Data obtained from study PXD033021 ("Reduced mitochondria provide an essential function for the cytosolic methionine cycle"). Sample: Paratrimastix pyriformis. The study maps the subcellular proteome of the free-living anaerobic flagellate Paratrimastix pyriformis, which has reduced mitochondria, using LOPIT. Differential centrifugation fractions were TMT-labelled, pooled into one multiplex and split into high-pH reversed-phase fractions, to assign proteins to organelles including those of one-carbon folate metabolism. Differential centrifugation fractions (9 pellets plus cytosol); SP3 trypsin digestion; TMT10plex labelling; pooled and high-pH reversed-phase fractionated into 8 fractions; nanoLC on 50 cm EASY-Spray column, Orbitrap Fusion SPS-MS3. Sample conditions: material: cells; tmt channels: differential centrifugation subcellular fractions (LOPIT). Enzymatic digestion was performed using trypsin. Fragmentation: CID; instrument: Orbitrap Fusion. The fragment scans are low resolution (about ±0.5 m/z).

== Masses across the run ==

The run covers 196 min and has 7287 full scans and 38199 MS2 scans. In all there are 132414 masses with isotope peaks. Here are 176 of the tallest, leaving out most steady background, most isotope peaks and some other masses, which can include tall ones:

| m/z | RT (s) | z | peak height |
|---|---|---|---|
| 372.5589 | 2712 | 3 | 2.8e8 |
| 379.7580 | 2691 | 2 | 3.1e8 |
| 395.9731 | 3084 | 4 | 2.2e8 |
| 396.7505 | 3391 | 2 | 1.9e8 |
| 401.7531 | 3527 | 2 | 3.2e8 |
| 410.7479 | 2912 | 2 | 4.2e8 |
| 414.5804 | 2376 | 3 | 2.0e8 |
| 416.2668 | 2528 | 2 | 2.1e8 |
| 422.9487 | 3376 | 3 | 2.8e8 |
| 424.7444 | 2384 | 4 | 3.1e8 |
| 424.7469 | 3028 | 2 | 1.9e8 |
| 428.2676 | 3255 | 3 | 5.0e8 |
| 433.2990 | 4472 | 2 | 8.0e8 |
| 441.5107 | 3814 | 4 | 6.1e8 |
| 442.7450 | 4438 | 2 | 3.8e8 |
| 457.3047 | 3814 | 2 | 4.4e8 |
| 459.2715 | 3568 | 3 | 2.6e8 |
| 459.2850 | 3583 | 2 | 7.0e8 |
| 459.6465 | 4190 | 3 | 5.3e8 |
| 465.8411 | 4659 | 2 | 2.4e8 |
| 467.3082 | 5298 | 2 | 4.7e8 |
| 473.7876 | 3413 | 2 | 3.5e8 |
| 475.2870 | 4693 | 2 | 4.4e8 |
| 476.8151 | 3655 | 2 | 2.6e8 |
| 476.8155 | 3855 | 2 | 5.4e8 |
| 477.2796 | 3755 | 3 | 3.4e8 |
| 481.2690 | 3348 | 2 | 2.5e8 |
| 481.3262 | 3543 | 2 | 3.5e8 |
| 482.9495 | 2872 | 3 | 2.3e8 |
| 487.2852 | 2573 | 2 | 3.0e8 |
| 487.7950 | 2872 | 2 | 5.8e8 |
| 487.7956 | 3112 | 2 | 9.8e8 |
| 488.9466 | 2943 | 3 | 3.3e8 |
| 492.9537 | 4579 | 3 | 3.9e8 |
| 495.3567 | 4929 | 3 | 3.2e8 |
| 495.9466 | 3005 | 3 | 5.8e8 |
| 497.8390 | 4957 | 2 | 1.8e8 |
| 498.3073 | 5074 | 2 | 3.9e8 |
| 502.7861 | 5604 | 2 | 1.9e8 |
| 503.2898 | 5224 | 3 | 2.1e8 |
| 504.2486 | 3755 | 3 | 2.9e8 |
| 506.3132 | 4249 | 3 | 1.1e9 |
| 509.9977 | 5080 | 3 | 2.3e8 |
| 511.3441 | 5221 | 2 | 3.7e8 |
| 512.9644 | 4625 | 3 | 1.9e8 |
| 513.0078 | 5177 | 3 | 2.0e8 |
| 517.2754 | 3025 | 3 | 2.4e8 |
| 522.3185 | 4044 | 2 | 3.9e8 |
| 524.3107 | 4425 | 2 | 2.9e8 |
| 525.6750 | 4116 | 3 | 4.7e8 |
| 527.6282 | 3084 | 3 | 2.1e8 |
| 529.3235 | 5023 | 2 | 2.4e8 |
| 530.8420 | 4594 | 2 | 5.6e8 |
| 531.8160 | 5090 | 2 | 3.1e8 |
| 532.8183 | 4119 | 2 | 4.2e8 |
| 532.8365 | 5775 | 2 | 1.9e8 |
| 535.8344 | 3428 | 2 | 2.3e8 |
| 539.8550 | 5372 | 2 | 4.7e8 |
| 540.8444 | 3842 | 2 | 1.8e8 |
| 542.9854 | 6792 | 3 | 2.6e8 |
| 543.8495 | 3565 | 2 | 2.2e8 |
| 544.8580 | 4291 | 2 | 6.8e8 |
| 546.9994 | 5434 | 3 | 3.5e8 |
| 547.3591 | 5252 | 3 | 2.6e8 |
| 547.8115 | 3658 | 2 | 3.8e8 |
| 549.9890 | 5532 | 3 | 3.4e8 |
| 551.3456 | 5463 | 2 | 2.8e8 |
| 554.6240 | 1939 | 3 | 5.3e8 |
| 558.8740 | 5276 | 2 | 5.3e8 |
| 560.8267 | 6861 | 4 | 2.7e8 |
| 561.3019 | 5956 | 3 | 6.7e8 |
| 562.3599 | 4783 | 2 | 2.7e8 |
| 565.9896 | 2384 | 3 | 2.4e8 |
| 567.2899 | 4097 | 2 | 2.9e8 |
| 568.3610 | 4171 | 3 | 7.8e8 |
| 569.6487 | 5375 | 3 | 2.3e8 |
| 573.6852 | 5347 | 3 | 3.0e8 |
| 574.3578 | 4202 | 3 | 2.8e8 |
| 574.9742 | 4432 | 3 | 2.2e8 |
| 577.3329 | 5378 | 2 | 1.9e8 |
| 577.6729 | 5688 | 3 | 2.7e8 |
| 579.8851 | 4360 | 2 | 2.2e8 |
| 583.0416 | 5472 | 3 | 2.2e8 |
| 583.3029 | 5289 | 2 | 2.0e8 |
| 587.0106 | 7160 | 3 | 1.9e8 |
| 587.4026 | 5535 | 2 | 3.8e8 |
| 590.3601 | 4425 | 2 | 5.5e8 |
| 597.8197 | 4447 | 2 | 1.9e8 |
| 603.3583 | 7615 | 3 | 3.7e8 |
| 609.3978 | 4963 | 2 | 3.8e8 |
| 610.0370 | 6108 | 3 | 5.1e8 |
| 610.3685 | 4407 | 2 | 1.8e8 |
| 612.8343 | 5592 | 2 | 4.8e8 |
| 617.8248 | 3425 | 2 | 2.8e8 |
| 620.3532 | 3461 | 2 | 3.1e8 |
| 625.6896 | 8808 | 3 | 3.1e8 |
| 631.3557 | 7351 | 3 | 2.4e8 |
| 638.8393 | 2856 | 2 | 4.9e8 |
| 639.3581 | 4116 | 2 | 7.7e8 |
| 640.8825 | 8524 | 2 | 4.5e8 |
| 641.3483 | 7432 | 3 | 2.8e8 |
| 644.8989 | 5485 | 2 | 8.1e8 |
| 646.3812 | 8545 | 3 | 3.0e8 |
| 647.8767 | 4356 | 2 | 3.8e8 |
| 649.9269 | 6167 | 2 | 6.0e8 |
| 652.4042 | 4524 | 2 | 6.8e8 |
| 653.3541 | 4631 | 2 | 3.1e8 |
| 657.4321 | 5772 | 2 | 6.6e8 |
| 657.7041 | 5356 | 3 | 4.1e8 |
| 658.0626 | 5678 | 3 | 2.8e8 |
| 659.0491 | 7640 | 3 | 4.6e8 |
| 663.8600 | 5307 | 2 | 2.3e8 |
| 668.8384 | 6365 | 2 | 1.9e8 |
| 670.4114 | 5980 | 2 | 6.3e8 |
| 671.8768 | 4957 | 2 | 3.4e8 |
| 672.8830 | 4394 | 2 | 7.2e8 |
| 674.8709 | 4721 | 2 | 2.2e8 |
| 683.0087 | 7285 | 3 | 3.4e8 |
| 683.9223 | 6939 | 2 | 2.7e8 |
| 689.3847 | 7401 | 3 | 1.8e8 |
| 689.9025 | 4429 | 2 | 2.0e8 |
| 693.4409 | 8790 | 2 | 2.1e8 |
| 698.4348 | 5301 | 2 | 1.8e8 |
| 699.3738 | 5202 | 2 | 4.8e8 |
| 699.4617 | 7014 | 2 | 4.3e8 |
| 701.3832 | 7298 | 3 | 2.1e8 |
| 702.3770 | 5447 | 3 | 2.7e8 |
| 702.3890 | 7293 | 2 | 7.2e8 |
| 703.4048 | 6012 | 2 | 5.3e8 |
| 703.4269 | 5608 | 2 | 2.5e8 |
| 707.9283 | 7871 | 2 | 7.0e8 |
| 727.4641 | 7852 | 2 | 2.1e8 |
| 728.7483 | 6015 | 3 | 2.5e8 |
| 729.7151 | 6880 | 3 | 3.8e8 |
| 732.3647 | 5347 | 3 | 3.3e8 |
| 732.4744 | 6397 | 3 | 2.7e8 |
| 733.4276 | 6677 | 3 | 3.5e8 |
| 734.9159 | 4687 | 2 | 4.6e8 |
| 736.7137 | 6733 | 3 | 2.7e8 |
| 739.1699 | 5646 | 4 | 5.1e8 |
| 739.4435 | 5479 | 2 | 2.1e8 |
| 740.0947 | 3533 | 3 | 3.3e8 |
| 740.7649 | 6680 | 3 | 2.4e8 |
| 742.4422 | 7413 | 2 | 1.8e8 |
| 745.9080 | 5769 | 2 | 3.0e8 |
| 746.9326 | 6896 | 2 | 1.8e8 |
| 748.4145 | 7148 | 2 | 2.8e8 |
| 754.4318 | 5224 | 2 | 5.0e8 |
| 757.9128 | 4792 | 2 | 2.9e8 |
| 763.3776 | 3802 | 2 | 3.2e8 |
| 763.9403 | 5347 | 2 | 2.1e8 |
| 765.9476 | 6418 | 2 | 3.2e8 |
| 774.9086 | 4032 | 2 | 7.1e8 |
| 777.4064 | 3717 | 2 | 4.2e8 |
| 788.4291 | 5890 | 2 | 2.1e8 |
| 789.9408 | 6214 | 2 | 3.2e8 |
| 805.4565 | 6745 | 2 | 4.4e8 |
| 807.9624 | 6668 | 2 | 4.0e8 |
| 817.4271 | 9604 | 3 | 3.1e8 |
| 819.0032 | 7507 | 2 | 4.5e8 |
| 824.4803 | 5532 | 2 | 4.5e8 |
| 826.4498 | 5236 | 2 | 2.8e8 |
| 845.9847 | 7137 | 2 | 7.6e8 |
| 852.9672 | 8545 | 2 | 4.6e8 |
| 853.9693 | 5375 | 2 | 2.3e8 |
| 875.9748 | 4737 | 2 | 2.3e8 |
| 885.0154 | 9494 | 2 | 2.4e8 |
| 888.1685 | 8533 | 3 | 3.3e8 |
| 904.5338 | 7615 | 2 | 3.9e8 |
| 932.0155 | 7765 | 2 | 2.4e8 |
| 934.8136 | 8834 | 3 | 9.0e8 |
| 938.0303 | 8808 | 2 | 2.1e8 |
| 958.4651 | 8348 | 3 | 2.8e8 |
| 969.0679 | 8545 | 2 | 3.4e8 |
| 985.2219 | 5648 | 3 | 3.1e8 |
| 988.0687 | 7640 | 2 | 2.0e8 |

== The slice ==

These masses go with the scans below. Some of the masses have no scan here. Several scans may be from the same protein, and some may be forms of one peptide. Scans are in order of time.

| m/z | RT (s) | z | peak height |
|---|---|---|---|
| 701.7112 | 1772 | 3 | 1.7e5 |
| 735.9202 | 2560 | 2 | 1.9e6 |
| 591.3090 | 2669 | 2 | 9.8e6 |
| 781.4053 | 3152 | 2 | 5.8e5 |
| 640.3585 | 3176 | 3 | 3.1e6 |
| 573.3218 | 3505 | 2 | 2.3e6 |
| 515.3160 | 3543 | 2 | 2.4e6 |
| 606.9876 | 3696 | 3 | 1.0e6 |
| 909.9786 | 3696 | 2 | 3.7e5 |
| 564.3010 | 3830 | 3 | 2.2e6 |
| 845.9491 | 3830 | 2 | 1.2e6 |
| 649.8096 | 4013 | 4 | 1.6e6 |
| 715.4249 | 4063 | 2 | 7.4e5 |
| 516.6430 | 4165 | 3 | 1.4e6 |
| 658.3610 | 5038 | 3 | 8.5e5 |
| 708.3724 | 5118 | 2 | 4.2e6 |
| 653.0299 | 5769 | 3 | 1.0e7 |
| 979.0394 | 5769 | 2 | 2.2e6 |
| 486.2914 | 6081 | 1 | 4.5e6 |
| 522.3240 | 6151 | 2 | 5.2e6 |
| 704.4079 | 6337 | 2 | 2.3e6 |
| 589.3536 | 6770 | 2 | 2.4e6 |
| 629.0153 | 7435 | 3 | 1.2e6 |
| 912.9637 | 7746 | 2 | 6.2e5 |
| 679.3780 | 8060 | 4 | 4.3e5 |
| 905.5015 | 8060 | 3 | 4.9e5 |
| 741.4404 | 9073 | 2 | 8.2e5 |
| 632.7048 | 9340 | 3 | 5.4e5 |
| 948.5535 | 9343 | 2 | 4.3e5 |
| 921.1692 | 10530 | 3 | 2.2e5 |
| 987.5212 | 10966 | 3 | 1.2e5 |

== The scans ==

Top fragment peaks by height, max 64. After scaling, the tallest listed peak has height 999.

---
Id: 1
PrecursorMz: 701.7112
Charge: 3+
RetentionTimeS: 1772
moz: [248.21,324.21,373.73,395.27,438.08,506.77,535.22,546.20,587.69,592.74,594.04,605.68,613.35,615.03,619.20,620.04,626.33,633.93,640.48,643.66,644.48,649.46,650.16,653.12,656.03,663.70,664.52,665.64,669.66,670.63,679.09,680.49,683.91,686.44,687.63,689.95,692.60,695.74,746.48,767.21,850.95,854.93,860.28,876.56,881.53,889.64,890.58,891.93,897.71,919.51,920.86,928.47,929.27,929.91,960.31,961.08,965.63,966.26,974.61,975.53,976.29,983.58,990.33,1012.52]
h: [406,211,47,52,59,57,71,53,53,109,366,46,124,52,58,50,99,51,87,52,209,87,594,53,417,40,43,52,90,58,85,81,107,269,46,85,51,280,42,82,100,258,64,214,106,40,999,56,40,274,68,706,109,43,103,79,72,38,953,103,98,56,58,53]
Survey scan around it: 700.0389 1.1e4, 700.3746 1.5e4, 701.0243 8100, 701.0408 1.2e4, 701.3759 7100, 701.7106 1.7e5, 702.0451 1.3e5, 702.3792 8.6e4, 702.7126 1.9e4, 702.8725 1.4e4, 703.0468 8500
Interpretation: no reliable match

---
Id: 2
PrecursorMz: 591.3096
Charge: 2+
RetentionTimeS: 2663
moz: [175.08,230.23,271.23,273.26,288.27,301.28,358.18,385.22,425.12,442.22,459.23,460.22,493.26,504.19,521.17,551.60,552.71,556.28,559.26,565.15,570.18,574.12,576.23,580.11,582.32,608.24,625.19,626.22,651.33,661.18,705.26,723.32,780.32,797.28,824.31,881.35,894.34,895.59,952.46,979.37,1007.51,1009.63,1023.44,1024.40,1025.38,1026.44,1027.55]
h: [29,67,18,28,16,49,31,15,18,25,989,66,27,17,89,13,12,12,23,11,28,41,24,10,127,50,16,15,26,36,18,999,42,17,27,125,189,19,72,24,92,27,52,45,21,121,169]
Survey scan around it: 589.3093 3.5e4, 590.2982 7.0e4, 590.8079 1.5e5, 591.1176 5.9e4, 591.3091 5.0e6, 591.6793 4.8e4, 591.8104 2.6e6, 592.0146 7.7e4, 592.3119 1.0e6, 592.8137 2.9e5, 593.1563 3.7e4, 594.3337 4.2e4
Interpretation: (tmt)-AGYSDGNIR (0.99)
From: Guanine nucleotide-binding protein (PAPYR_234, A0ABQ8UVT2)
Explained peaks: 175.08 y1; 459.23 y4; 230.23 y4++; 574.12 y5; 661.18 y6; 824.31 y7; 881.35 y8; 301.28 b1; 358.18 b2; 521.17 b3; 608.24 b4; 723.32 b5; 780.32 b6; 894.34 b7; 1007.51 b8; 442.22 y4-NH3; 556.28 y5-H2O; 705.26 b5-H2O; 273.26 a1; 493.26 a3; 979.37 a8; 582.32 parent-H2O++; 460.22 y4 13C

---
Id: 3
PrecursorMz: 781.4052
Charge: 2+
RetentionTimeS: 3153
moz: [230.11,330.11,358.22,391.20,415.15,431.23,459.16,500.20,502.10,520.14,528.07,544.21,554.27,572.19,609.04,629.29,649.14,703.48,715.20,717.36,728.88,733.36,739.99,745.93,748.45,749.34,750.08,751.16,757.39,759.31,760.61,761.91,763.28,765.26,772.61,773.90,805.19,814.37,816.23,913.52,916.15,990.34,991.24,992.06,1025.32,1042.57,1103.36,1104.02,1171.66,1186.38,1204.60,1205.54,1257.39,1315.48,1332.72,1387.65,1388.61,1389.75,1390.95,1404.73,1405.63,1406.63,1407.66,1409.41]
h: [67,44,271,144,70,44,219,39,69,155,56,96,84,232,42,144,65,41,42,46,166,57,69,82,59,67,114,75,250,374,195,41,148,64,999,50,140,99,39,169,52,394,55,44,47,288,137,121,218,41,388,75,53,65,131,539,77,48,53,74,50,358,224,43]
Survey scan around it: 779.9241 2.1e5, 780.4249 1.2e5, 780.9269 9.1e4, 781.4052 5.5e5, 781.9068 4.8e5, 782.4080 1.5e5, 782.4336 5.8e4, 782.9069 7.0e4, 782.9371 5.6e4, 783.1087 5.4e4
Interpretation: (tmt)-QTIGQGVEETDR (0.99)
From: Pre-mRNA-processing factor 6 (PAPYR_10087, A0ABQ8U9I2)
Explained peaks: 391.20 y3; 520.14 y4; 649.14 y5; 748.45 y6; 805.19 y7; 990.34 y9; 1103.36 y10; 1204.60 y11; 358.22 b1; 459.16 b2; 572.19 b3; 629.29 b4; 757.39 b5; 814.37 b6; 913.52 b7; 1042.57 b8; 1171.66 b9; 1387.65 b11; 502.10 y4-H2O; 1186.38 y11-H2O; 554.27 b3-H2O; 330.11 a1; 431.23 a2; 544.21 a3; 772.61 parent-H2O++; 991.24 y9 13C; 1205.54 y11 13C; 1388.61 b11 13C

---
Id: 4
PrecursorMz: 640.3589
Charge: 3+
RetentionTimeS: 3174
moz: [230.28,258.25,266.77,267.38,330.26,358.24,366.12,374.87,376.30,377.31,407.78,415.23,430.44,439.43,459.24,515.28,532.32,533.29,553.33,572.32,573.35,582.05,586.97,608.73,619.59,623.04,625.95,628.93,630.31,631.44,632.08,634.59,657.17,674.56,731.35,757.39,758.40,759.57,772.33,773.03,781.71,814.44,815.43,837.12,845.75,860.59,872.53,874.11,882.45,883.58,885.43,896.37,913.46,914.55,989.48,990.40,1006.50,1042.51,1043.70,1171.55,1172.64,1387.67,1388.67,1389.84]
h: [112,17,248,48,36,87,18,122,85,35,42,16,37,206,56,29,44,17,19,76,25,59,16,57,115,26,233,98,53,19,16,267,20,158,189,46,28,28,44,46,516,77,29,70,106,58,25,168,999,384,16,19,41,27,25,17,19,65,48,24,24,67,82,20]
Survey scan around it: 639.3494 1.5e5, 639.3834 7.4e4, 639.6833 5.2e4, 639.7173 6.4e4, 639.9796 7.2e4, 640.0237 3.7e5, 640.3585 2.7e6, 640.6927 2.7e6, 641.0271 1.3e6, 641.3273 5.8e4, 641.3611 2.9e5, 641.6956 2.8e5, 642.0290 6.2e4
Relative to scan 3, the neutral mass is about 357.26 Da heavier. Shared peaks include scan 3's b2, b3, b5, b6, b7, b8, b9 and b11. Moved by the same mass: that scan's y5 to 1006.50 (y6 here).
Interpretation: (tmt)-QTIGQGVEETDRK(tmt) (0.99)
From: Pre-mRNA-processing factor 6 (PAPYR_10087, A0ABQ8U9I2)
Explained peaks: 376.30 y1; 532.32 y2; 266.77 y2++; 374.87 y4++; 439.43 y5++; 1006.50 y6; 582.05 y8++; 674.56 y10++; 781.71 y12++; 358.24 b1; 459.24 b2; 230.28 b2++; 572.32 b3; 757.39 b5; 814.44 b6; 407.78 b6++; 913.46 b7; 1042.51 b8; 1171.55 b9; 1387.67 b11; 630.31 y3-NH3; 989.48 y6-NH3; 731.35 y11++ or y4-NH3; 634.59 parent-H2O+++; 533.29 y2 13C; 573.35 b3 13C; 631.44 y3-NH3 13C; 758.40 b5 13C; 815.43 b6 13C; 914.55 b7 13C; 990.40 y6-NH3 13C; 1043.70 b8 13C

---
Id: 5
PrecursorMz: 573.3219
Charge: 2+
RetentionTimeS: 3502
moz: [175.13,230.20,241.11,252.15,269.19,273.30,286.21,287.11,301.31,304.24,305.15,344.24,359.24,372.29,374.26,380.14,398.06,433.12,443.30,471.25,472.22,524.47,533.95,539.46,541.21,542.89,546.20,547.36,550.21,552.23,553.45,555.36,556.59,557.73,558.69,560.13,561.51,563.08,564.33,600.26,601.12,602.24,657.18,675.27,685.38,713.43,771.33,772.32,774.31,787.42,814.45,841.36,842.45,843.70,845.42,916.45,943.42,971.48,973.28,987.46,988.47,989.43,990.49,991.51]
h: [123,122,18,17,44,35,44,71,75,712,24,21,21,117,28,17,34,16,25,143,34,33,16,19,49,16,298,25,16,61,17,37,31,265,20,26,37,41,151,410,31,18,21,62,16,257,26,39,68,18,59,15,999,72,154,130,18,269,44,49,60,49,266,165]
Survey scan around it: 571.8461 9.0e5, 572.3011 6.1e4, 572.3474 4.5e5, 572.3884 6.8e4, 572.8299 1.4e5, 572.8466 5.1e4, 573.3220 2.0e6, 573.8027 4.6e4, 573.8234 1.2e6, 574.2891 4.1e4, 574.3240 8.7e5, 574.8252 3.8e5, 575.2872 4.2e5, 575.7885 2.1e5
Interpretation: (tmt)-AAVELEER (0.99)
From: Pre-mRNA-processing factor 6 (PAPYR_10087, A0ABQ8U9I2)
Explained peaks: 175.13 y1; 304.24 y2; 546.20 y4; 675.27 y5; 774.31 y6; 845.42 y7; 301.31 b1; 372.29 b2; 471.25 b3; 600.26 b4; 713.43 b5; 842.45 b6; 971.48 b7; 286.21 y2-H2O; 287.11 y2-NH3; 273.30 a1; 344.24 a2; 443.30 a3; 814.45 a6; 564.33 parent-H2O++; 472.22 b3 13C; 547.36 y4 13C; 601.12 b4 13C

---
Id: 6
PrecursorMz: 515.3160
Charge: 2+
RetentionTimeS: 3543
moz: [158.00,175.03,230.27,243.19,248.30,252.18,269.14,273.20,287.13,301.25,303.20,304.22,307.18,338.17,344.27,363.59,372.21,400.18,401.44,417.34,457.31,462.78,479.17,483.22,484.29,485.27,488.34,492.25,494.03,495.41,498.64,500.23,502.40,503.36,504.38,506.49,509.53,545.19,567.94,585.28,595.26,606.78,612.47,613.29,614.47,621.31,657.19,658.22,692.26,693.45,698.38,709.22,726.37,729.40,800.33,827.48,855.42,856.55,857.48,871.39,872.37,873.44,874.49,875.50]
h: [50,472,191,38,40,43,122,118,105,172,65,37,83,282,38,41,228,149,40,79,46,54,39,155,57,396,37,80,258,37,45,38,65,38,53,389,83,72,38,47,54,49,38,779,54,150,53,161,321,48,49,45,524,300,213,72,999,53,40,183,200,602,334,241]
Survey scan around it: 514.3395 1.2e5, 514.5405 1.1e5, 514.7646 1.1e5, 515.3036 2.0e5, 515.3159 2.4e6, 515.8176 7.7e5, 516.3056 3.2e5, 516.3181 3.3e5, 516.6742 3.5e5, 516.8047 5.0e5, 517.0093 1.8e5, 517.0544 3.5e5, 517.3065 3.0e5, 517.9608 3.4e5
Interpretation: (tmt)-AAIQIER (0.80); (tmt)-AALQIER (0.15)
Leucine and isoleucine cannot be told apart here.
From: AmmeMemoRadiSam system protein A (PAPYR_6084, A0ABQ8UG85)
Explained peaks for the first candidate: 175.03 y1; 545.19 y4; 658.22 y5; 729.40 y6; 301.25 b1; 372.21 b2; 485.27 b3; 613.29 b4; 726.37 b5; 855.42 b6; 158.00 y1-NH3; 287.13 y2-NH3; 400.18 y3-NH3; 595.26 b4-H2O; 344.27 a2; 457.31 a3; 585.28 a4; 698.38 a5; 827.48 a6; 273.20 a1 or y4++; 506.49 parent-H2O++; 614.47 b4 13C; 856.55 b6 13C

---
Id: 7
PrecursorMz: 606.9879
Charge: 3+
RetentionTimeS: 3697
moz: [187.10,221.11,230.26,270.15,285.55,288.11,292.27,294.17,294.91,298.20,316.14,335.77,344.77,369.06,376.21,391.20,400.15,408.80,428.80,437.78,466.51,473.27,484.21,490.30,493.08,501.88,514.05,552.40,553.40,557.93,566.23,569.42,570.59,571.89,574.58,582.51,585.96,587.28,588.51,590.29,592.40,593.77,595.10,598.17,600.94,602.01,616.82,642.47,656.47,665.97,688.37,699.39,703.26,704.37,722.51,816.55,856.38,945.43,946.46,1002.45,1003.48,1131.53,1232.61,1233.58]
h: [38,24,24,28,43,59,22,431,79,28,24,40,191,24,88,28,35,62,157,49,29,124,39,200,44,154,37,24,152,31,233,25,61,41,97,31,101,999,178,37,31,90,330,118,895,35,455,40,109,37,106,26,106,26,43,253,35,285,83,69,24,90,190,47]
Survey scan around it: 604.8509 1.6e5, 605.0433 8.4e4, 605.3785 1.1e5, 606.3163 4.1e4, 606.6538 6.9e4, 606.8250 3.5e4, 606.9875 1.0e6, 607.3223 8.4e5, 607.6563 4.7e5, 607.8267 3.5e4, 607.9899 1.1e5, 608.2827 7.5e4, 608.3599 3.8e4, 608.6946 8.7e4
Interpretation: (tmt)-QSEELEGETPNK(tmt) (0.99)
From: Guanine nucleotide-binding protein (PAPYR_234, A0ABQ8UVT2)
Explained peaks: 376.21 y1; 490.30 y2; 587.28 y3; 294.17 y3++; 688.37 y4; 344.77 y4++; 437.78 y6++; 703.26 b4; 816.55 b5; 945.43 b6; 1002.45 b7; 501.88 b7++; 1131.53 b8; 566.23 b8++; 1232.61 b9; 616.82 b9++; 569.42 y3-H2O; 428.80 y6-H2O++; 656.47 b10-H2O++; 473.27 b6++ or y2-NH3; 600.94 parent-H2O+++; 704.37 b4 13C; 946.46 b6 13C; 1233.58 b9 13C

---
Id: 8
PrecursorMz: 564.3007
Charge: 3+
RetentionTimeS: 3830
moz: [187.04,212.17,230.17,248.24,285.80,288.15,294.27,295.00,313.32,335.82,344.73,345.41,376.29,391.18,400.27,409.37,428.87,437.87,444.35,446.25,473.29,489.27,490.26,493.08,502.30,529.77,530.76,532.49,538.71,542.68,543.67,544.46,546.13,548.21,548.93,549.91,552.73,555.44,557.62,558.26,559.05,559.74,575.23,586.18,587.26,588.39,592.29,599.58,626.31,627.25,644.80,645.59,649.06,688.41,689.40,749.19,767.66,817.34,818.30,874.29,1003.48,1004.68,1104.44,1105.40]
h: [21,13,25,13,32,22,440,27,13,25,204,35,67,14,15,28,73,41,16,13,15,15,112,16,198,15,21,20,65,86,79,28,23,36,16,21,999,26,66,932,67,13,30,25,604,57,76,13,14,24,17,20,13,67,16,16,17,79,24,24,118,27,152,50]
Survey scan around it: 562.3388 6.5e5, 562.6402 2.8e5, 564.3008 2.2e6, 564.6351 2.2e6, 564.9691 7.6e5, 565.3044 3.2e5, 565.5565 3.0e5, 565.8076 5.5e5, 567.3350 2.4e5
Against scan 7, this peptide measures about 128.06 Da lighter. The peaks in common include that scan's y1, y2, y3 and y3++. Moved by the same mass, divided by the ion's charge: that scan's b4 to 575.23 (b3 here), b9 to 1104.44 (b8 here), b9++ to 552.73 (b8++ here).
Interpretation: (tmt)-SEELEGETPNK(tmt) (0.99)
From: Guanine nucleotide-binding protein (PAPYR_234, A0ABQ8UVT2)
Explained peaks: 376.29 y1; 490.26 y2; 587.26 y3; 294.27 y3++; 575.23 b3; 1104.44 b8; 552.73 b8++; 592.29 b9-H2O++; 344.73 y4++ or b4++; 502.30 b7++ or y7++; 1003.48 y7 or b7; 558.26 parent-H2O+++; 588.39 y3 13C; 1105.40 b8 13C

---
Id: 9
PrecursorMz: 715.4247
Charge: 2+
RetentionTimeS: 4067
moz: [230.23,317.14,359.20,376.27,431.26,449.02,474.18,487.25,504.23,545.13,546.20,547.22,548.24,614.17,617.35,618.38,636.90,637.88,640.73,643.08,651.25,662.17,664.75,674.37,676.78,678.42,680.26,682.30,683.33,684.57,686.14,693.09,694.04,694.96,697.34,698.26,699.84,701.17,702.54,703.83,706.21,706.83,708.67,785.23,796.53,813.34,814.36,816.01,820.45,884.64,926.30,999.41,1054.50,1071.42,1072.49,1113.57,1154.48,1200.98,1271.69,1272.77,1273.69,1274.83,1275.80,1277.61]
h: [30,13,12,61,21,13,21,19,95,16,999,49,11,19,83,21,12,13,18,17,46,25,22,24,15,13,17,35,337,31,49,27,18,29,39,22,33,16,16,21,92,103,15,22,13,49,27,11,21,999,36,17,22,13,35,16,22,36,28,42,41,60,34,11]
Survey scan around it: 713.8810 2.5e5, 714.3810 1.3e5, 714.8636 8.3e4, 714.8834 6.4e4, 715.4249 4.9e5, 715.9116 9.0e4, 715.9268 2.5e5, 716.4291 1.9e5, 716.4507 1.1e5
Interpretation: (tmt)-SNDPAVLQK(tmt) (0.99)
From: NADPH--hemoprotein reductase (PAPYR_1278, A0ABQ8USJ2)
Explained peaks: 376.27 y1; 504.23 y2; 617.35 y3; 884.64 y6; 431.26 b2; 546.20 b3; 813.34 b6; 926.30 b7; 1054.50 b8; 697.34 b5-NH3; 706.21 parent-H2O++; 547.22 b3 13C; 618.38 y3 13C; 698.26 b5-NH3 13C; 814.36 b6 13C

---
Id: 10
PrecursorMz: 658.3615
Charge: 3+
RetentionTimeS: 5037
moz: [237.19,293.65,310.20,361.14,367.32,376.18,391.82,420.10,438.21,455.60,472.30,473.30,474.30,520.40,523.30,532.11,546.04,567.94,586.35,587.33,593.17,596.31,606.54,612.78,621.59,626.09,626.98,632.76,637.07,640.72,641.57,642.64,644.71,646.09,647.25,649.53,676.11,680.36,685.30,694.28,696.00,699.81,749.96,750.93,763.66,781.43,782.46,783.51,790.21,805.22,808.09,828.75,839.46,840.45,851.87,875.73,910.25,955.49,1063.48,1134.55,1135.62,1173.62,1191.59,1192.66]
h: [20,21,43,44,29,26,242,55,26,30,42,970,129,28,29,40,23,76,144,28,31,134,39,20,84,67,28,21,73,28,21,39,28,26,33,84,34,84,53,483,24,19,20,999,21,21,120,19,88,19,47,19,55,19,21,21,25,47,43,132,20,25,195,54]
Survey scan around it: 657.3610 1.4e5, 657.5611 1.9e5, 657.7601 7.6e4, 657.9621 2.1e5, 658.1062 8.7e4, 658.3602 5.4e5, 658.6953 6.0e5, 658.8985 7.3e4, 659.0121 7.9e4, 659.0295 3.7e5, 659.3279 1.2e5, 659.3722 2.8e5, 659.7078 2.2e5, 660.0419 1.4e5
Interpretation: (ac)-M(ox)EK(tmt)EEEAGPVLPK(tmt) (0.99)
From: FYR N-terminal domain-containing protein (PAPYR_10610, A0ABQ8U5L4)
Explained peaks: 376.18 y1; 473.30 y2; 586.35 y3; 293.65 y3++; 782.46 y5; 391.82 y5++; 839.46 y6; 520.40 y8++; 649.53 y10++; 1063.48 b6; 532.11 b6++; 1134.55 b7; 567.94 b7++; 1191.59 b8; 596.31 b8++; 644.71 b9++; 694.28 b10++; 750.93 b11++; 790.21 b12-H2O++; 474.30 y2 13C; 587.33 y3 13C; 783.51 y5 13C; 840.45 y6 13C; 1135.62 b7 13C; 1192.66 b8 13C

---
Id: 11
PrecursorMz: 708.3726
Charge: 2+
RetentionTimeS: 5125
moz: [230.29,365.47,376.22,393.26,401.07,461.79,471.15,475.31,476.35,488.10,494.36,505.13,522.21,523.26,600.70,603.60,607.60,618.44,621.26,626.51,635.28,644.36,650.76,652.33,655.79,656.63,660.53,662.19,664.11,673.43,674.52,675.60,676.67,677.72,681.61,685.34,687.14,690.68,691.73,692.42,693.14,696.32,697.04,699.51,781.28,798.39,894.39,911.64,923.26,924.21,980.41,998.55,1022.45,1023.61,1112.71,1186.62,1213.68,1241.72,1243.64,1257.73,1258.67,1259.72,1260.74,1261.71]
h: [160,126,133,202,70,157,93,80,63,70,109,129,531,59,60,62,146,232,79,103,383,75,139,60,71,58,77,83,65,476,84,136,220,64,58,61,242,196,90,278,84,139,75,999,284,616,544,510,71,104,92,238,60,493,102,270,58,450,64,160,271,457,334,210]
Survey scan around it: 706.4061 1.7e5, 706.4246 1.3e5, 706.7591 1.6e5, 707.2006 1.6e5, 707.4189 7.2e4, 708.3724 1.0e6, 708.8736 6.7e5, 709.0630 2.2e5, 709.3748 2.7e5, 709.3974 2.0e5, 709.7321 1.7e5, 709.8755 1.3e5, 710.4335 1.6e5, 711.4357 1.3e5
Interpretation: (tmt)-YELYLSNER (0.99)
From: MYND-type domain-containing protein (PAPYR_369, A0ABQ8UVK3)
Explained peaks: 505.13 y4; 618.44 y5; 781.28 y6; 894.39 y7; 1023.61 y8; 393.26 b1; 522.21 b2; 635.28 b3; 798.39 b4; 911.64 b5; 998.55 b6; 1112.71 b7; 1241.72 b8; 401.07 y3-NH3; 488.10 y4-NH3; 980.41 b6-H2O; 494.36 a2; 1213.68 a8; 699.51 parent-H2O++; 523.26 b2 13C

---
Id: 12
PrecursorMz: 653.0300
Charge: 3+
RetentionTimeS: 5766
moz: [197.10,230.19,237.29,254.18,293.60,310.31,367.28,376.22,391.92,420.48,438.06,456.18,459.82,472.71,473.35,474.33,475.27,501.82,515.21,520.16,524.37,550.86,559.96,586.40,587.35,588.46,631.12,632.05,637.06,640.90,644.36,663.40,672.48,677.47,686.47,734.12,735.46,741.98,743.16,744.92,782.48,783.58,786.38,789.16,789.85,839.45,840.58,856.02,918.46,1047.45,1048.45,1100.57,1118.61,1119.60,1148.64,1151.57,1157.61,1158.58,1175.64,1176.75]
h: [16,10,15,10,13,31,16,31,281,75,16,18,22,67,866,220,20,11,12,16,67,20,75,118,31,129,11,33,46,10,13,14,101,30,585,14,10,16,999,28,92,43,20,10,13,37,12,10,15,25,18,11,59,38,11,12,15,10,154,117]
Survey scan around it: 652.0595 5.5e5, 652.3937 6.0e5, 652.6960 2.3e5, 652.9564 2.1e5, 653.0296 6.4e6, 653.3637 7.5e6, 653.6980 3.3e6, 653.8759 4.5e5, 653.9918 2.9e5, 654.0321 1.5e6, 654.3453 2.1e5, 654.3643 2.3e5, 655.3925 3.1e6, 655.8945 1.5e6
Relative to scan 10, this peptide measures about 15.99 Da lighter. Recurring here: scan 10's y1, y2, y3, y5, y5++ and y6. Moved by the same mass, divided by the ion's charge: that scan's b6 to 1047.45, b6++ to 524.37, b7 to 1118.61, b7++ to 559.96, b8 to 1175.64.
Interpretation: (ac)-MEK(tmt)EEEAGPVLPK(tmt) (0.99)
From: FYR N-terminal domain-containing protein (PAPYR_10610, A0ABQ8U5L4)
Explained peaks: 376.22 y1; 473.35 y2; 586.40 y3; 782.48 y5; 391.92 y5++; 839.45 y6; 420.48 y6++; 459.82 b5++; 1047.45 b6; 524.37 b6++; 1118.61 b7; 559.96 b7++; 1175.64 b8; 588.46 b8++; 637.06 b9++; 686.47 b10++; 743.16 b11++; 550.86 b7-H2O++; 677.47 b10-H2O++; 474.33 y2 13C; 587.35 y3 13C; 783.58 y5 13C; 840.58 y6 13C; 1048.45 b6 13C; 1119.60 b7 13C; 1176.75 b8 13C

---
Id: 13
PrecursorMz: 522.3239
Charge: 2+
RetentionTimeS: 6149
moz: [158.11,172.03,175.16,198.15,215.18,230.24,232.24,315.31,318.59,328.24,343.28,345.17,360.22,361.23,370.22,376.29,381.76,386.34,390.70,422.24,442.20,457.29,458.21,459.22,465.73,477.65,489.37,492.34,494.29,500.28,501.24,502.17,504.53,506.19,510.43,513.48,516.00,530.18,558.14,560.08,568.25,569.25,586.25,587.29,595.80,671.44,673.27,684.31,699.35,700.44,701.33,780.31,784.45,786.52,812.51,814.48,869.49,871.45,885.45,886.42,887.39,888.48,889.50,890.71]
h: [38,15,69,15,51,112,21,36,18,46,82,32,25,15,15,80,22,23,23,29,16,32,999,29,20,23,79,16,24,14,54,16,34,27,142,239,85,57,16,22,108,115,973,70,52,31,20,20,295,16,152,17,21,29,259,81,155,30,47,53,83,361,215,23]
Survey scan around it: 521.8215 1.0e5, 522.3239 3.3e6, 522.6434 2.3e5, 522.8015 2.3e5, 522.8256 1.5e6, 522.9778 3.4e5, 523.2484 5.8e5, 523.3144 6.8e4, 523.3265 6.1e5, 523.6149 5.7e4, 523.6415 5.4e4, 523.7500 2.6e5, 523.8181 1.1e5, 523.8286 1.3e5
Interpretation: (tmt)-LDQLLGR (0.90); (tmt)-LDQLIGR (0.05)
Leucine and isoleucine cannot be told apart here.
From: Pre-mRNA-processing factor 6 (PAPYR_10087, A0ABQ8U9I2)
Explained peaks for the first candidate: 175.16 y1; 345.17 y3; 701.33 y6; 343.28 b1; 699.35 b4; 812.51 b5; 869.49 b6; 158.11 y1-NH3; 568.25 b3-H2O; 569.25 b3-NH3; 315.31 a1; 784.45 a5; 458.21 y4 or b2; 586.25 b3 or y5; 513.48 parent-H2O++; 700.44 b4 13C

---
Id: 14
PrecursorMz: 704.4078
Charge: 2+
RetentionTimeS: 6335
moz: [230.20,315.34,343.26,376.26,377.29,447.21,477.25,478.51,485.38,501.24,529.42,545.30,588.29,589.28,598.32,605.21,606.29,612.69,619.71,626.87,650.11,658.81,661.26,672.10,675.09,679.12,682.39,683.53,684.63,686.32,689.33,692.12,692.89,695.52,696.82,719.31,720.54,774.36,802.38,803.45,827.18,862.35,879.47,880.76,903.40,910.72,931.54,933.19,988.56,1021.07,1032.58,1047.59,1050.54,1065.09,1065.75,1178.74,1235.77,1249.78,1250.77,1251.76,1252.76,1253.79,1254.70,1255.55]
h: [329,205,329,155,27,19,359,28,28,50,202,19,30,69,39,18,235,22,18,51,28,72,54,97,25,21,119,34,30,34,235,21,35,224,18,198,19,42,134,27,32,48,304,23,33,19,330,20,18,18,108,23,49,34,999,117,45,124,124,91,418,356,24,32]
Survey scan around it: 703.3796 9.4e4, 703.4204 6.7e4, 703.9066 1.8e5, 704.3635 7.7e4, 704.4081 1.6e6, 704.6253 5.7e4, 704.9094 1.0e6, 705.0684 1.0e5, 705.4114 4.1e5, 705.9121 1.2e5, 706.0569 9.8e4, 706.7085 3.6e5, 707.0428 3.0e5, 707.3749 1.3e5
Interpretation: (tmt)-IWC(cam)LETK(tmt) (0.99)
From: Guanine nucleotide-binding protein (PAPYR_234, A0ABQ8UVT2)
Explained peaks: 376.26 y1; 477.25 y2; 606.29 y3; 719.31 y4; 879.47 y5; 1065.75 y6; 343.26 b1; 529.42 b2; 689.33 b3; 802.38 b4; 931.54 b5; 1032.58 b6; 588.29 y3-H2O; 589.28 y3-NH3; 862.35 y5-NH3; 1047.59 y6-H2O; 315.34 a1; 501.24 a2; 661.26 a3; 774.36 a4; 903.40 a5; 695.52 parent-H2O++; 377.29 y1 13C; 803.45 b4 13C

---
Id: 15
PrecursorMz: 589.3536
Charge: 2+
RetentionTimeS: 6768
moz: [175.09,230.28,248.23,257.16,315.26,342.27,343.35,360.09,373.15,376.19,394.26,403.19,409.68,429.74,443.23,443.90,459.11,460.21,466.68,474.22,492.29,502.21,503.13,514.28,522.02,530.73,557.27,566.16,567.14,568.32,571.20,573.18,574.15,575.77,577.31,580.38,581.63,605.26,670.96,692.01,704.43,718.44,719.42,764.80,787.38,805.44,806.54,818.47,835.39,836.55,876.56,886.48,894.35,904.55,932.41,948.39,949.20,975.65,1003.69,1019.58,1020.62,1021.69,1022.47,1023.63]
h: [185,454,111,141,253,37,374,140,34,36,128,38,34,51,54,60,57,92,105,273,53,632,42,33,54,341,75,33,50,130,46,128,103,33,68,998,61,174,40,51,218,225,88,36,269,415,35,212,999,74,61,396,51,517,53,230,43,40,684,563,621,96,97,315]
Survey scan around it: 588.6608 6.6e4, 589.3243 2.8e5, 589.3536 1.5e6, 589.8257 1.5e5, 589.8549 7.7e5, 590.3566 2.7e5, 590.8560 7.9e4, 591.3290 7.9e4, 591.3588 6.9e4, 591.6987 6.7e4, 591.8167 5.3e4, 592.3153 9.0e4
Interpretation: (tmt)-HHTVTVVR (0.90)
From: K+ channel tetramerization subfamily protein (PAPYR_6868, A0ABQ8UI80)
Explained peaks: 175.09 y1; 373.15 y3; 474.22 y4; 605.26 b3; 704.43 b4; 805.44 b5; 904.55 b6; 1003.69 b7; 502.21 b7++; 257.16 y2-NH3; 787.38 b5-H2O; 886.48 b6-H2O; 577.31 a3; 876.56 a6; 975.65 a7; 580.38 parent-H2O++; 806.54 b5 13C

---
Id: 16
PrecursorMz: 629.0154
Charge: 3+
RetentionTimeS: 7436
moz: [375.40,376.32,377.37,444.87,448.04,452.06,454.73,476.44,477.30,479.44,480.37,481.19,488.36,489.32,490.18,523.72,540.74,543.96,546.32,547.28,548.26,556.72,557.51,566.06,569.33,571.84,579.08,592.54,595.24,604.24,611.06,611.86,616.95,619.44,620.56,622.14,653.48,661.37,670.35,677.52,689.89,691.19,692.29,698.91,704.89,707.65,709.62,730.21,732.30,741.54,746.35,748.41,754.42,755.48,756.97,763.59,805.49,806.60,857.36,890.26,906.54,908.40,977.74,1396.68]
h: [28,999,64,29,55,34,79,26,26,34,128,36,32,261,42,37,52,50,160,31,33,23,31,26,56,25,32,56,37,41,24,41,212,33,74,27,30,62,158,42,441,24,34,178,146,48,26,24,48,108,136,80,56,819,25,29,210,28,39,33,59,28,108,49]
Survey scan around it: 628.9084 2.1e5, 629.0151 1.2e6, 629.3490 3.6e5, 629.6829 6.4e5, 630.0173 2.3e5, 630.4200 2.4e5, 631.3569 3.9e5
Interpretation: (tmt)-YWLITAC(cam)DSGIK(tmt) (0.98)
From: Guanine nucleotide-binding protein (PAPYR_234, A0ABQ8UVT2)
Explained peaks: 376.32 y1; 489.32 y2; 546.32 y3; 748.41 y5; 908.40 y6; 454.73 y6++; 540.74 y8++; 805.49 b4; 906.54 b5; 977.74 b6; 569.33 b7++; 670.35 b9++; 1396.68 b10; 698.91 b10++; 755.48 b11++; 480.37 b6-H2O++; 661.37 b9-H2O++; 689.89 b10-H2O++; 746.35 b11-H2O++; 377.37 y1 13C; 547.28 y3 13C; 806.60 b4 13C

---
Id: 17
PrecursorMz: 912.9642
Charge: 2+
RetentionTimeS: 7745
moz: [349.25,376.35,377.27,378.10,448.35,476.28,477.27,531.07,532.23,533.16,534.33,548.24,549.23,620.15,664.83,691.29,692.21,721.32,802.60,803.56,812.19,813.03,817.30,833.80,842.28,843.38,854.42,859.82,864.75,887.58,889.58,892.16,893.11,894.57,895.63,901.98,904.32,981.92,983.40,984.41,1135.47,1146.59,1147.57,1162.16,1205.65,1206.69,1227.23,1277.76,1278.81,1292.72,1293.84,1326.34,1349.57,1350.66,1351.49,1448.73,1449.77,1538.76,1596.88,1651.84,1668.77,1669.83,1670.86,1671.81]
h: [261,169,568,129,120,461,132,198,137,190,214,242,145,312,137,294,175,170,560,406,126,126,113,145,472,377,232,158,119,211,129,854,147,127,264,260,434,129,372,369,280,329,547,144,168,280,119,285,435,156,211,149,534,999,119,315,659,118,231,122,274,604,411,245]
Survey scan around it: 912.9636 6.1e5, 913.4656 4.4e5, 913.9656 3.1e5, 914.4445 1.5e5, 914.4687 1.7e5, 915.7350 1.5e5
Interpretation: (tmt)-FVGSAYEYMPYLR (0.99)
From: High affinity cAMP-specific 3 (PAPYR_314, A0ABQ8UVD9)
Explained peaks: 548.24 y4; 842.28 y6; 1205.65 y9; 1292.72 y10; 1349.57 y11; 1448.73 y12; 377.27 b1; 476.28 b2; 533.16 b3; 620.15 b4; 691.29 b5; 854.42 b6; 983.40 b7; 1146.59 b8; 1277.76 b9; 349.25 a1; 448.35 a2; 904.32 parent-H2O++; 378.10 b1 13C; 477.27 b2 13C

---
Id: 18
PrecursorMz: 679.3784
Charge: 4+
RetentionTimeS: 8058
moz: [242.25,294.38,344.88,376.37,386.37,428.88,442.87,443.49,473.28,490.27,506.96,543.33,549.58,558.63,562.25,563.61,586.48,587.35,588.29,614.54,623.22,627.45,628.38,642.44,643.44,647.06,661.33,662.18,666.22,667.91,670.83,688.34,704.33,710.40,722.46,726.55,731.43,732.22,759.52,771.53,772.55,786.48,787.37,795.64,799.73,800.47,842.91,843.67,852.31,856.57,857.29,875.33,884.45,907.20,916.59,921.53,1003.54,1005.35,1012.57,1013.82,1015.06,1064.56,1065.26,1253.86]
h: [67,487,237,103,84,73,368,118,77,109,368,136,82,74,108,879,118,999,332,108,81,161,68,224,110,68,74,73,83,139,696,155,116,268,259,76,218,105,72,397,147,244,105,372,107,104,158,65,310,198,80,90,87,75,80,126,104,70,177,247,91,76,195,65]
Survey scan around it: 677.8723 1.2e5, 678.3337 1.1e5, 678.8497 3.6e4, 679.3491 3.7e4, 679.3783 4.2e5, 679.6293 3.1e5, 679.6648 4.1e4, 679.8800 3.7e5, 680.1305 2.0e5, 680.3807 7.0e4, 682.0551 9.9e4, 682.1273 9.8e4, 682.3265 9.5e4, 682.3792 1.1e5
Relative to scan 7, the neutral mass is about 895.54 Da heavier. The peaks in common include scan 7's y1, y2, y3, y3++ and y4++. Moved by the same mass, divided by the ion's charge: scan 7's b9++ to 1064.56 (b17++ here).
Interpretation: (tmt)-TLVVELQLQSEELEGETPNK(tmt) (0.99)
From: Guanine nucleotide-binding protein (PAPYR_234, A0ABQ8UVT2)
Explained peaks: 376.37 y1; 490.27 y2; 587.35 y3; 294.38 y3++; 344.88 y4++; 1003.54 y7; 731.43 y11++; 795.64 y12++; 852.31 y13++; 543.33 b3; 642.44 b4; 771.53 b5; 386.37 b5++; 884.45 b6; 442.87 b6++; 1012.57 b7; 506.96 b7++; 563.61 b8++; 1253.86 b9; 670.83 b10++; 1064.56 b17++; 473.28 y2-NH3; 722.46 y11-H2O++; 786.48 y12-H2O++; 842.91 y13-H2O++; 726.55 b11-H2O++; 688.34 y4 or y10++; 856.57 b13++ or a6; 588.29 y3 13C; 643.44 b4 13C; 772.55 b5 13C

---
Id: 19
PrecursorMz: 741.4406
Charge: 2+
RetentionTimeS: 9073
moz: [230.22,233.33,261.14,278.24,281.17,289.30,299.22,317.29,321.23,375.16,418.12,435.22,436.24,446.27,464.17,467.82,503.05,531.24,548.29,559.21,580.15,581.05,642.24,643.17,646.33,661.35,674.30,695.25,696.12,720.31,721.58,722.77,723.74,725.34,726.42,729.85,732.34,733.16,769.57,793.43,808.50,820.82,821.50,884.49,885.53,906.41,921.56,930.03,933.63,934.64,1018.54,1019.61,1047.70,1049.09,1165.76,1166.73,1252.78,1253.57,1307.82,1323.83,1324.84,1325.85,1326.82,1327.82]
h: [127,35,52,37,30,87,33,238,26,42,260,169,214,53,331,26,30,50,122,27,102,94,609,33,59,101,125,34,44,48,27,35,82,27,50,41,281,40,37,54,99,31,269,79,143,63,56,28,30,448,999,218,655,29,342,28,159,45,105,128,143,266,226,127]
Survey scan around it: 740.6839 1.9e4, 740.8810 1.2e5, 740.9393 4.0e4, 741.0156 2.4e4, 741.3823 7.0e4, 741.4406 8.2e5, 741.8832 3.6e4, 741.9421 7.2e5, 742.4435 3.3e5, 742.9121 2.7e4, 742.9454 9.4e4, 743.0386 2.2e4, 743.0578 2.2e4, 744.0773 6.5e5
Interpretation: (tmt)-SFPLFLLPYR (0.99)
From: High affinity cAMP-specific 3 (PAPYR_314, A0ABQ8UVD9)
Explained peaks: 435.22 y3; 548.29 y4; 661.35 y5; 808.50 y6; 921.56 y7; 1018.54 y8; 1165.76 y9; 317.29 b1; 464.17 b2; 674.30 b4; 821.50 b5; 934.64 b6; 1047.70 b7; 1307.82 b9; 321.23 y2-NH3; 418.12 y3-NH3; 531.24 y4-NH3; 446.27 b2-H2O; 289.30 a1; 436.24 a2; 646.33 a4; 793.43 a5; 732.34 parent-H2O++; 1019.61 y8 13C; 1166.73 y9 13C

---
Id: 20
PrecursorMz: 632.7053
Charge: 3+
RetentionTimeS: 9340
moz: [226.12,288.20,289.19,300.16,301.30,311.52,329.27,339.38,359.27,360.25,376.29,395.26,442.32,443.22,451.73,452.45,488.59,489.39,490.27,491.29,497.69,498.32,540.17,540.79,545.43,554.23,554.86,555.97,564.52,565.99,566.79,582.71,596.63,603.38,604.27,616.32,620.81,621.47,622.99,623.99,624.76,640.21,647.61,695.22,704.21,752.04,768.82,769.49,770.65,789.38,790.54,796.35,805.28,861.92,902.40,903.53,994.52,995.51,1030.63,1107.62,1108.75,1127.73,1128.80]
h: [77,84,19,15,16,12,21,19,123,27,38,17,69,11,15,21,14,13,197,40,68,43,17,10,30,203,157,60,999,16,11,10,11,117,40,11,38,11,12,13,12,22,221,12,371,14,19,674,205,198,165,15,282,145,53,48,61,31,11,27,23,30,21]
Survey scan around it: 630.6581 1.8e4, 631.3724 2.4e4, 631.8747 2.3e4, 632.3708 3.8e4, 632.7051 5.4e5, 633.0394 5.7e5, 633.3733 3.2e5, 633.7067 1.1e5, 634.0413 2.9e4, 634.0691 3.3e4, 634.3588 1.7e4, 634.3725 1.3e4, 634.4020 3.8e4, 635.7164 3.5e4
Interpretation: (tmt)-VIPTEPQIWLMAIR (0.99)
From: Pre-mRNA-processing factor 6 (PAPYR_10087, A0ABQ8U9I2)
Explained peaks: 288.20 y2; 359.27 y3; 490.27 y4; 603.38 y5; 789.38 y6; 902.40 y7; 1127.73 y9; 564.52 y9++; 329.27 b1; 442.32 b2; 994.52 b7; 497.69 b7++; 1107.62 b8; 554.23 b8++; 647.61 b9++; 704.21 b10++; 805.28 b12++; 861.92 b13++; 545.43 b8-H2O++; 769.49 b5 or b11++; 360.25 y3 13C; 443.22 b2 13C; 491.29 y4 13C; 604.27 y5 13C; 995.51 b7 13C; 1108.75 b8 13C; 1128.80 y9 13C

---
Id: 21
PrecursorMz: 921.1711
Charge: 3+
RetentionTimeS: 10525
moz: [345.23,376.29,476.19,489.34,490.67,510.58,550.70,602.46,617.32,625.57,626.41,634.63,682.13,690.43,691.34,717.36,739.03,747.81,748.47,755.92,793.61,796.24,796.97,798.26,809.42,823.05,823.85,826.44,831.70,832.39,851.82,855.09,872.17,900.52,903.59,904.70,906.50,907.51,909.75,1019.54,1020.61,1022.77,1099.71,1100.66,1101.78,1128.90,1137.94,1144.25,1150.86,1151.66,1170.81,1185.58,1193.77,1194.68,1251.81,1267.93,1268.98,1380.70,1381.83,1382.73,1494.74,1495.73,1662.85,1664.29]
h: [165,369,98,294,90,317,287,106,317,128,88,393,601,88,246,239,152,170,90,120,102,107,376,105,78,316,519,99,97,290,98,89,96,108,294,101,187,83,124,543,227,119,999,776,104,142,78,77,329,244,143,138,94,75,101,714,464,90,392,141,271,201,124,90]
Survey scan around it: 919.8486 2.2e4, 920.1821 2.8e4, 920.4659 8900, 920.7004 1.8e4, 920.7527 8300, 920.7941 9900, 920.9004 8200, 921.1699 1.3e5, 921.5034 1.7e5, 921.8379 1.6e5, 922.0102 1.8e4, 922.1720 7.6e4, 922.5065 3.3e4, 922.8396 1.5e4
Interpretation: (tmt)-FETADLLMTENPAPVWDILK(tmt) (0.99)
From: NADPH--hemoprotein reductase (PAPYR_1278, A0ABQ8USJ2)
Explained peaks: 376.29 y1; 489.34 y2; 602.46 y3; 717.36 y4; 903.59 y5; 1099.71 y7; 1170.81 y8; 1267.93 y9; 634.63 y9++; 1381.83 y10; 755.92 y11++; 872.17 y13++; 1128.90 y18++; 906.50 b6; 1019.54 b7; 1251.81 b9; 1380.70 b10; 1494.74 b11; 747.81 b11++; 1662.85 b13; 832.39 b13++; 1193.77 b19++; 682.13 b10-H2O++; 739.03 b11-H2O++; 823.05 b13-H2O++; 691.34 y10++ or b10++; 904.70 y5 13C; 907.51 b6 13C; 1020.61 b7 13C; 1100.66 y7 13C; 1268.98 y9 13C; 1382.73 y10 13C; 1495.73 b11 13C

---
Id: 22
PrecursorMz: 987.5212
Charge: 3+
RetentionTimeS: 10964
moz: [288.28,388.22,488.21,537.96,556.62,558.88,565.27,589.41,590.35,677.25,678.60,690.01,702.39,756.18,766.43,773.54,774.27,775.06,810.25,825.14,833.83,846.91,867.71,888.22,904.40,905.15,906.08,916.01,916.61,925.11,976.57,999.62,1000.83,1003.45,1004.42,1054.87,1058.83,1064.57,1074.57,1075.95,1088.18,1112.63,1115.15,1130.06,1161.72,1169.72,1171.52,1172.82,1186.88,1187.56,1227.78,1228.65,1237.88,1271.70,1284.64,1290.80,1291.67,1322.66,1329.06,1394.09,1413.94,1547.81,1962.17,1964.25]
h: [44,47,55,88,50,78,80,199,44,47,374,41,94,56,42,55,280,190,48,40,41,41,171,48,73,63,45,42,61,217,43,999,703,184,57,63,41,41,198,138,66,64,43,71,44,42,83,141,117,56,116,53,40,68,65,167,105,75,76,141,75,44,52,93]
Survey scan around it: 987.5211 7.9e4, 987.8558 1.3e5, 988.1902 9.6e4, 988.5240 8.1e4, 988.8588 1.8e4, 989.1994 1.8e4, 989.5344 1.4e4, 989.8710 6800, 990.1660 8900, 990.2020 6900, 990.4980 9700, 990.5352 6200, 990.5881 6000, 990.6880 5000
Interpretation: (tmt)-ATYLPEVASEQEWDIPEAITSLLR (0.99)
From: AmmeMemoRadiSam system protein A (PAPYR_6084, A0ABQ8UG85)
Explained peaks: 288.28 y2; 488.21 y4; 589.41 y5; 702.39 y6; 773.54 y7; 999.62 y9; 1112.63 y10; 1227.78 y11; 1413.94 y12; 565.27 b3; 678.60 b4; 904.40 b6; 1003.45 b7; 1074.57 b8; 537.96 b8++; 1161.72 b9; 1290.80 b10; 1547.81 b12; 774.27 b12++; 867.71 b13++; 925.11 b14++; 1962.17 b15; 1130.06 b18++; 1186.88 b19++; 1394.09 b23++; 916.01 b14-H2O++; 590.35 y5 13C; 1004.42 b7 13C; 1228.65 y11 13C; 1291.67 b10 13C

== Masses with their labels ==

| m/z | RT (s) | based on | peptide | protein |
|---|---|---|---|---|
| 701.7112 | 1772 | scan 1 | unknown | - |
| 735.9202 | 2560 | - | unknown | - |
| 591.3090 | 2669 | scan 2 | (tmt)-AGYSDGNIR | Guanine nucleotide-binding protein (A0ABQ8UVT2) |
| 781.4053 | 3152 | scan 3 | (tmt)-QTIGQGVEETDR | Pre-mRNA-processing factor 6 (A0ABQ8U9I2) |
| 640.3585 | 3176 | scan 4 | (tmt)-QTIGQGVEETDRK(tmt) | Pre-mRNA-processing factor 6 (A0ABQ8U9I2) |
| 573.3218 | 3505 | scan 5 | (tmt)-AAVELEER | Pre-mRNA-processing factor 6 (A0ABQ8U9I2) |
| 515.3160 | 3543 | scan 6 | (tmt)-AAIQIER (I or L uncertain) | AmmeMemoRadiSam system protein A (A0ABQ8UG85) |
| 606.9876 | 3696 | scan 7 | (tmt)-QSEELEGETPNK(tmt) | Guanine nucleotide-binding protein (A0ABQ8UVT2) |
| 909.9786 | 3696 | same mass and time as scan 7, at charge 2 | (tmt)-QSEELEGETPNK(tmt) | Guanine nucleotide-binding protein (A0ABQ8UVT2) |
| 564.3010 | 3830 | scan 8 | (tmt)-SEELEGETPNK(tmt) | Guanine nucleotide-binding protein (A0ABQ8UVT2) |
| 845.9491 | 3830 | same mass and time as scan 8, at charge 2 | (tmt)-SEELEGETPNK(tmt) | Guanine nucleotide-binding protein (A0ABQ8UVT2) |
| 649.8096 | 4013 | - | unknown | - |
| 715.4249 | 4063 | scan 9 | (tmt)-SNDPAVLQK(tmt) | NADPH--hemoprotein reductase (A0ABQ8USJ2) |
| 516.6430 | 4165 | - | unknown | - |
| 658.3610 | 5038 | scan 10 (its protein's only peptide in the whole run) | (ac)-M(ox)EK(tmt)EEEAGPVLPK(tmt) | FYR N-terminal domain-containing protein (A0ABQ8U5L4) (rests on one peptide) |
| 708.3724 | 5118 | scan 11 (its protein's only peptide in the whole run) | (tmt)-YELYLSNER | MYND-type domain-containing protein (A0ABQ8UVK3) (rests on one peptide) |
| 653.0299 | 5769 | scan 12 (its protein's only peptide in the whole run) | (ac)-MEK(tmt)EEEAGPVLPK(tmt) | FYR N-terminal domain-containing protein (A0ABQ8U5L4) (rests on one peptide) |
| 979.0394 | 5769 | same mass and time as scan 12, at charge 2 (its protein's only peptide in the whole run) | (ac)-MEK(tmt)EEEAGPVLPK(tmt) | FYR N-terminal domain-containing protein (A0ABQ8U5L4) (rests on one peptide) |
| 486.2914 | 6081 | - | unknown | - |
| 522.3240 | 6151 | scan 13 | (tmt)-LDQLLGR | Pre-mRNA-processing factor 6 (A0ABQ8U9I2) |
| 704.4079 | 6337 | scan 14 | (tmt)-IWC(cam)LETK(tmt) | Guanine nucleotide-binding protein (A0ABQ8UVT2) |
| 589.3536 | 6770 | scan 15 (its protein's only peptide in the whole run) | (tmt)-HHTVTVVR | K+ channel tetramerization subfamily protein (A0ABQ8UI80) (rests on one peptide) |
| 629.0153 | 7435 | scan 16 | (tmt)-YWLITAC(cam)DSGIK(tmt) | Guanine nucleotide-binding protein (A0ABQ8UVT2) |
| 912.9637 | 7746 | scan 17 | (tmt)-FVGSAYEYMPYLR | High affinity cAMP-specific 3 (A0ABQ8UVD9) |
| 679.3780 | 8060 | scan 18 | (tmt)-TLVVELQLQSEELEGETPNK(tmt) | Guanine nucleotide-binding protein (A0ABQ8UVT2) |
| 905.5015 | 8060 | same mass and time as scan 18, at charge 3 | (tmt)-TLVVELQLQSEELEGETPNK(tmt) | Guanine nucleotide-binding protein (A0ABQ8UVT2) |
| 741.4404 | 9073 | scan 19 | (tmt)-SFPLFLLPYR | High affinity cAMP-specific 3 (A0ABQ8UVD9) |
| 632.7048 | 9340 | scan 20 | (tmt)-VIPTEPQIWLMAIR | Pre-mRNA-processing factor 6 (A0ABQ8U9I2) |
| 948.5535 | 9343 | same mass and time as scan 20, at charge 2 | (tmt)-VIPTEPQIWLMAIR | Pre-mRNA-processing factor 6 (A0ABQ8U9I2) |
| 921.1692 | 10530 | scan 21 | (tmt)-FETADLLMTENPAPVWDILK(tmt) | NADPH--hemoprotein reductase (A0ABQ8USJ2) |
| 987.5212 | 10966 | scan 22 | (tmt)-ATYLPEVASEQEWDIPEAITSLLR | AmmeMemoRadiSam system protein A (A0ABQ8UG85) |

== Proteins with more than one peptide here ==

- Scans 2, 7, 8, 14, 16 and 18: 6 peptides of Guanine nucleotide-binding protein (PAPYR_234, A0ABQ8UVT2). These scans cover residues 250-288 and 306-314 of its 321 residues.
- Scans 3, 4, 5, 13 and 20: 5 peptides of Pre-mRNA-processing factor 6 (PAPYR_10087, A0ABQ8U9I2). These scans cover residues 38-45, 88-101, 158-170 and 265-271 of its 527 residues.
- Scans 6 and 22: 2 peptides of AmmeMemoRadiSam system protein A (PAPYR_6084, A0ABQ8UG85). These scans cover residues 131-154 and 168-174 of its 197 residues.
- Scans 9 and 21: 2 peptides of NADPH--hemoprotein reductase (PAPYR_1278, A0ABQ8USJ2). These scans cover residues 528-536 and 1087-1106 of its 1163 residues.
- Scans 17 and 19: 2 peptides of High affinity cAMP-specific 3 (PAPYR_314, A0ABQ8UVD9). These scans cover residues 134-146 and 861-870 of its 1005 residues.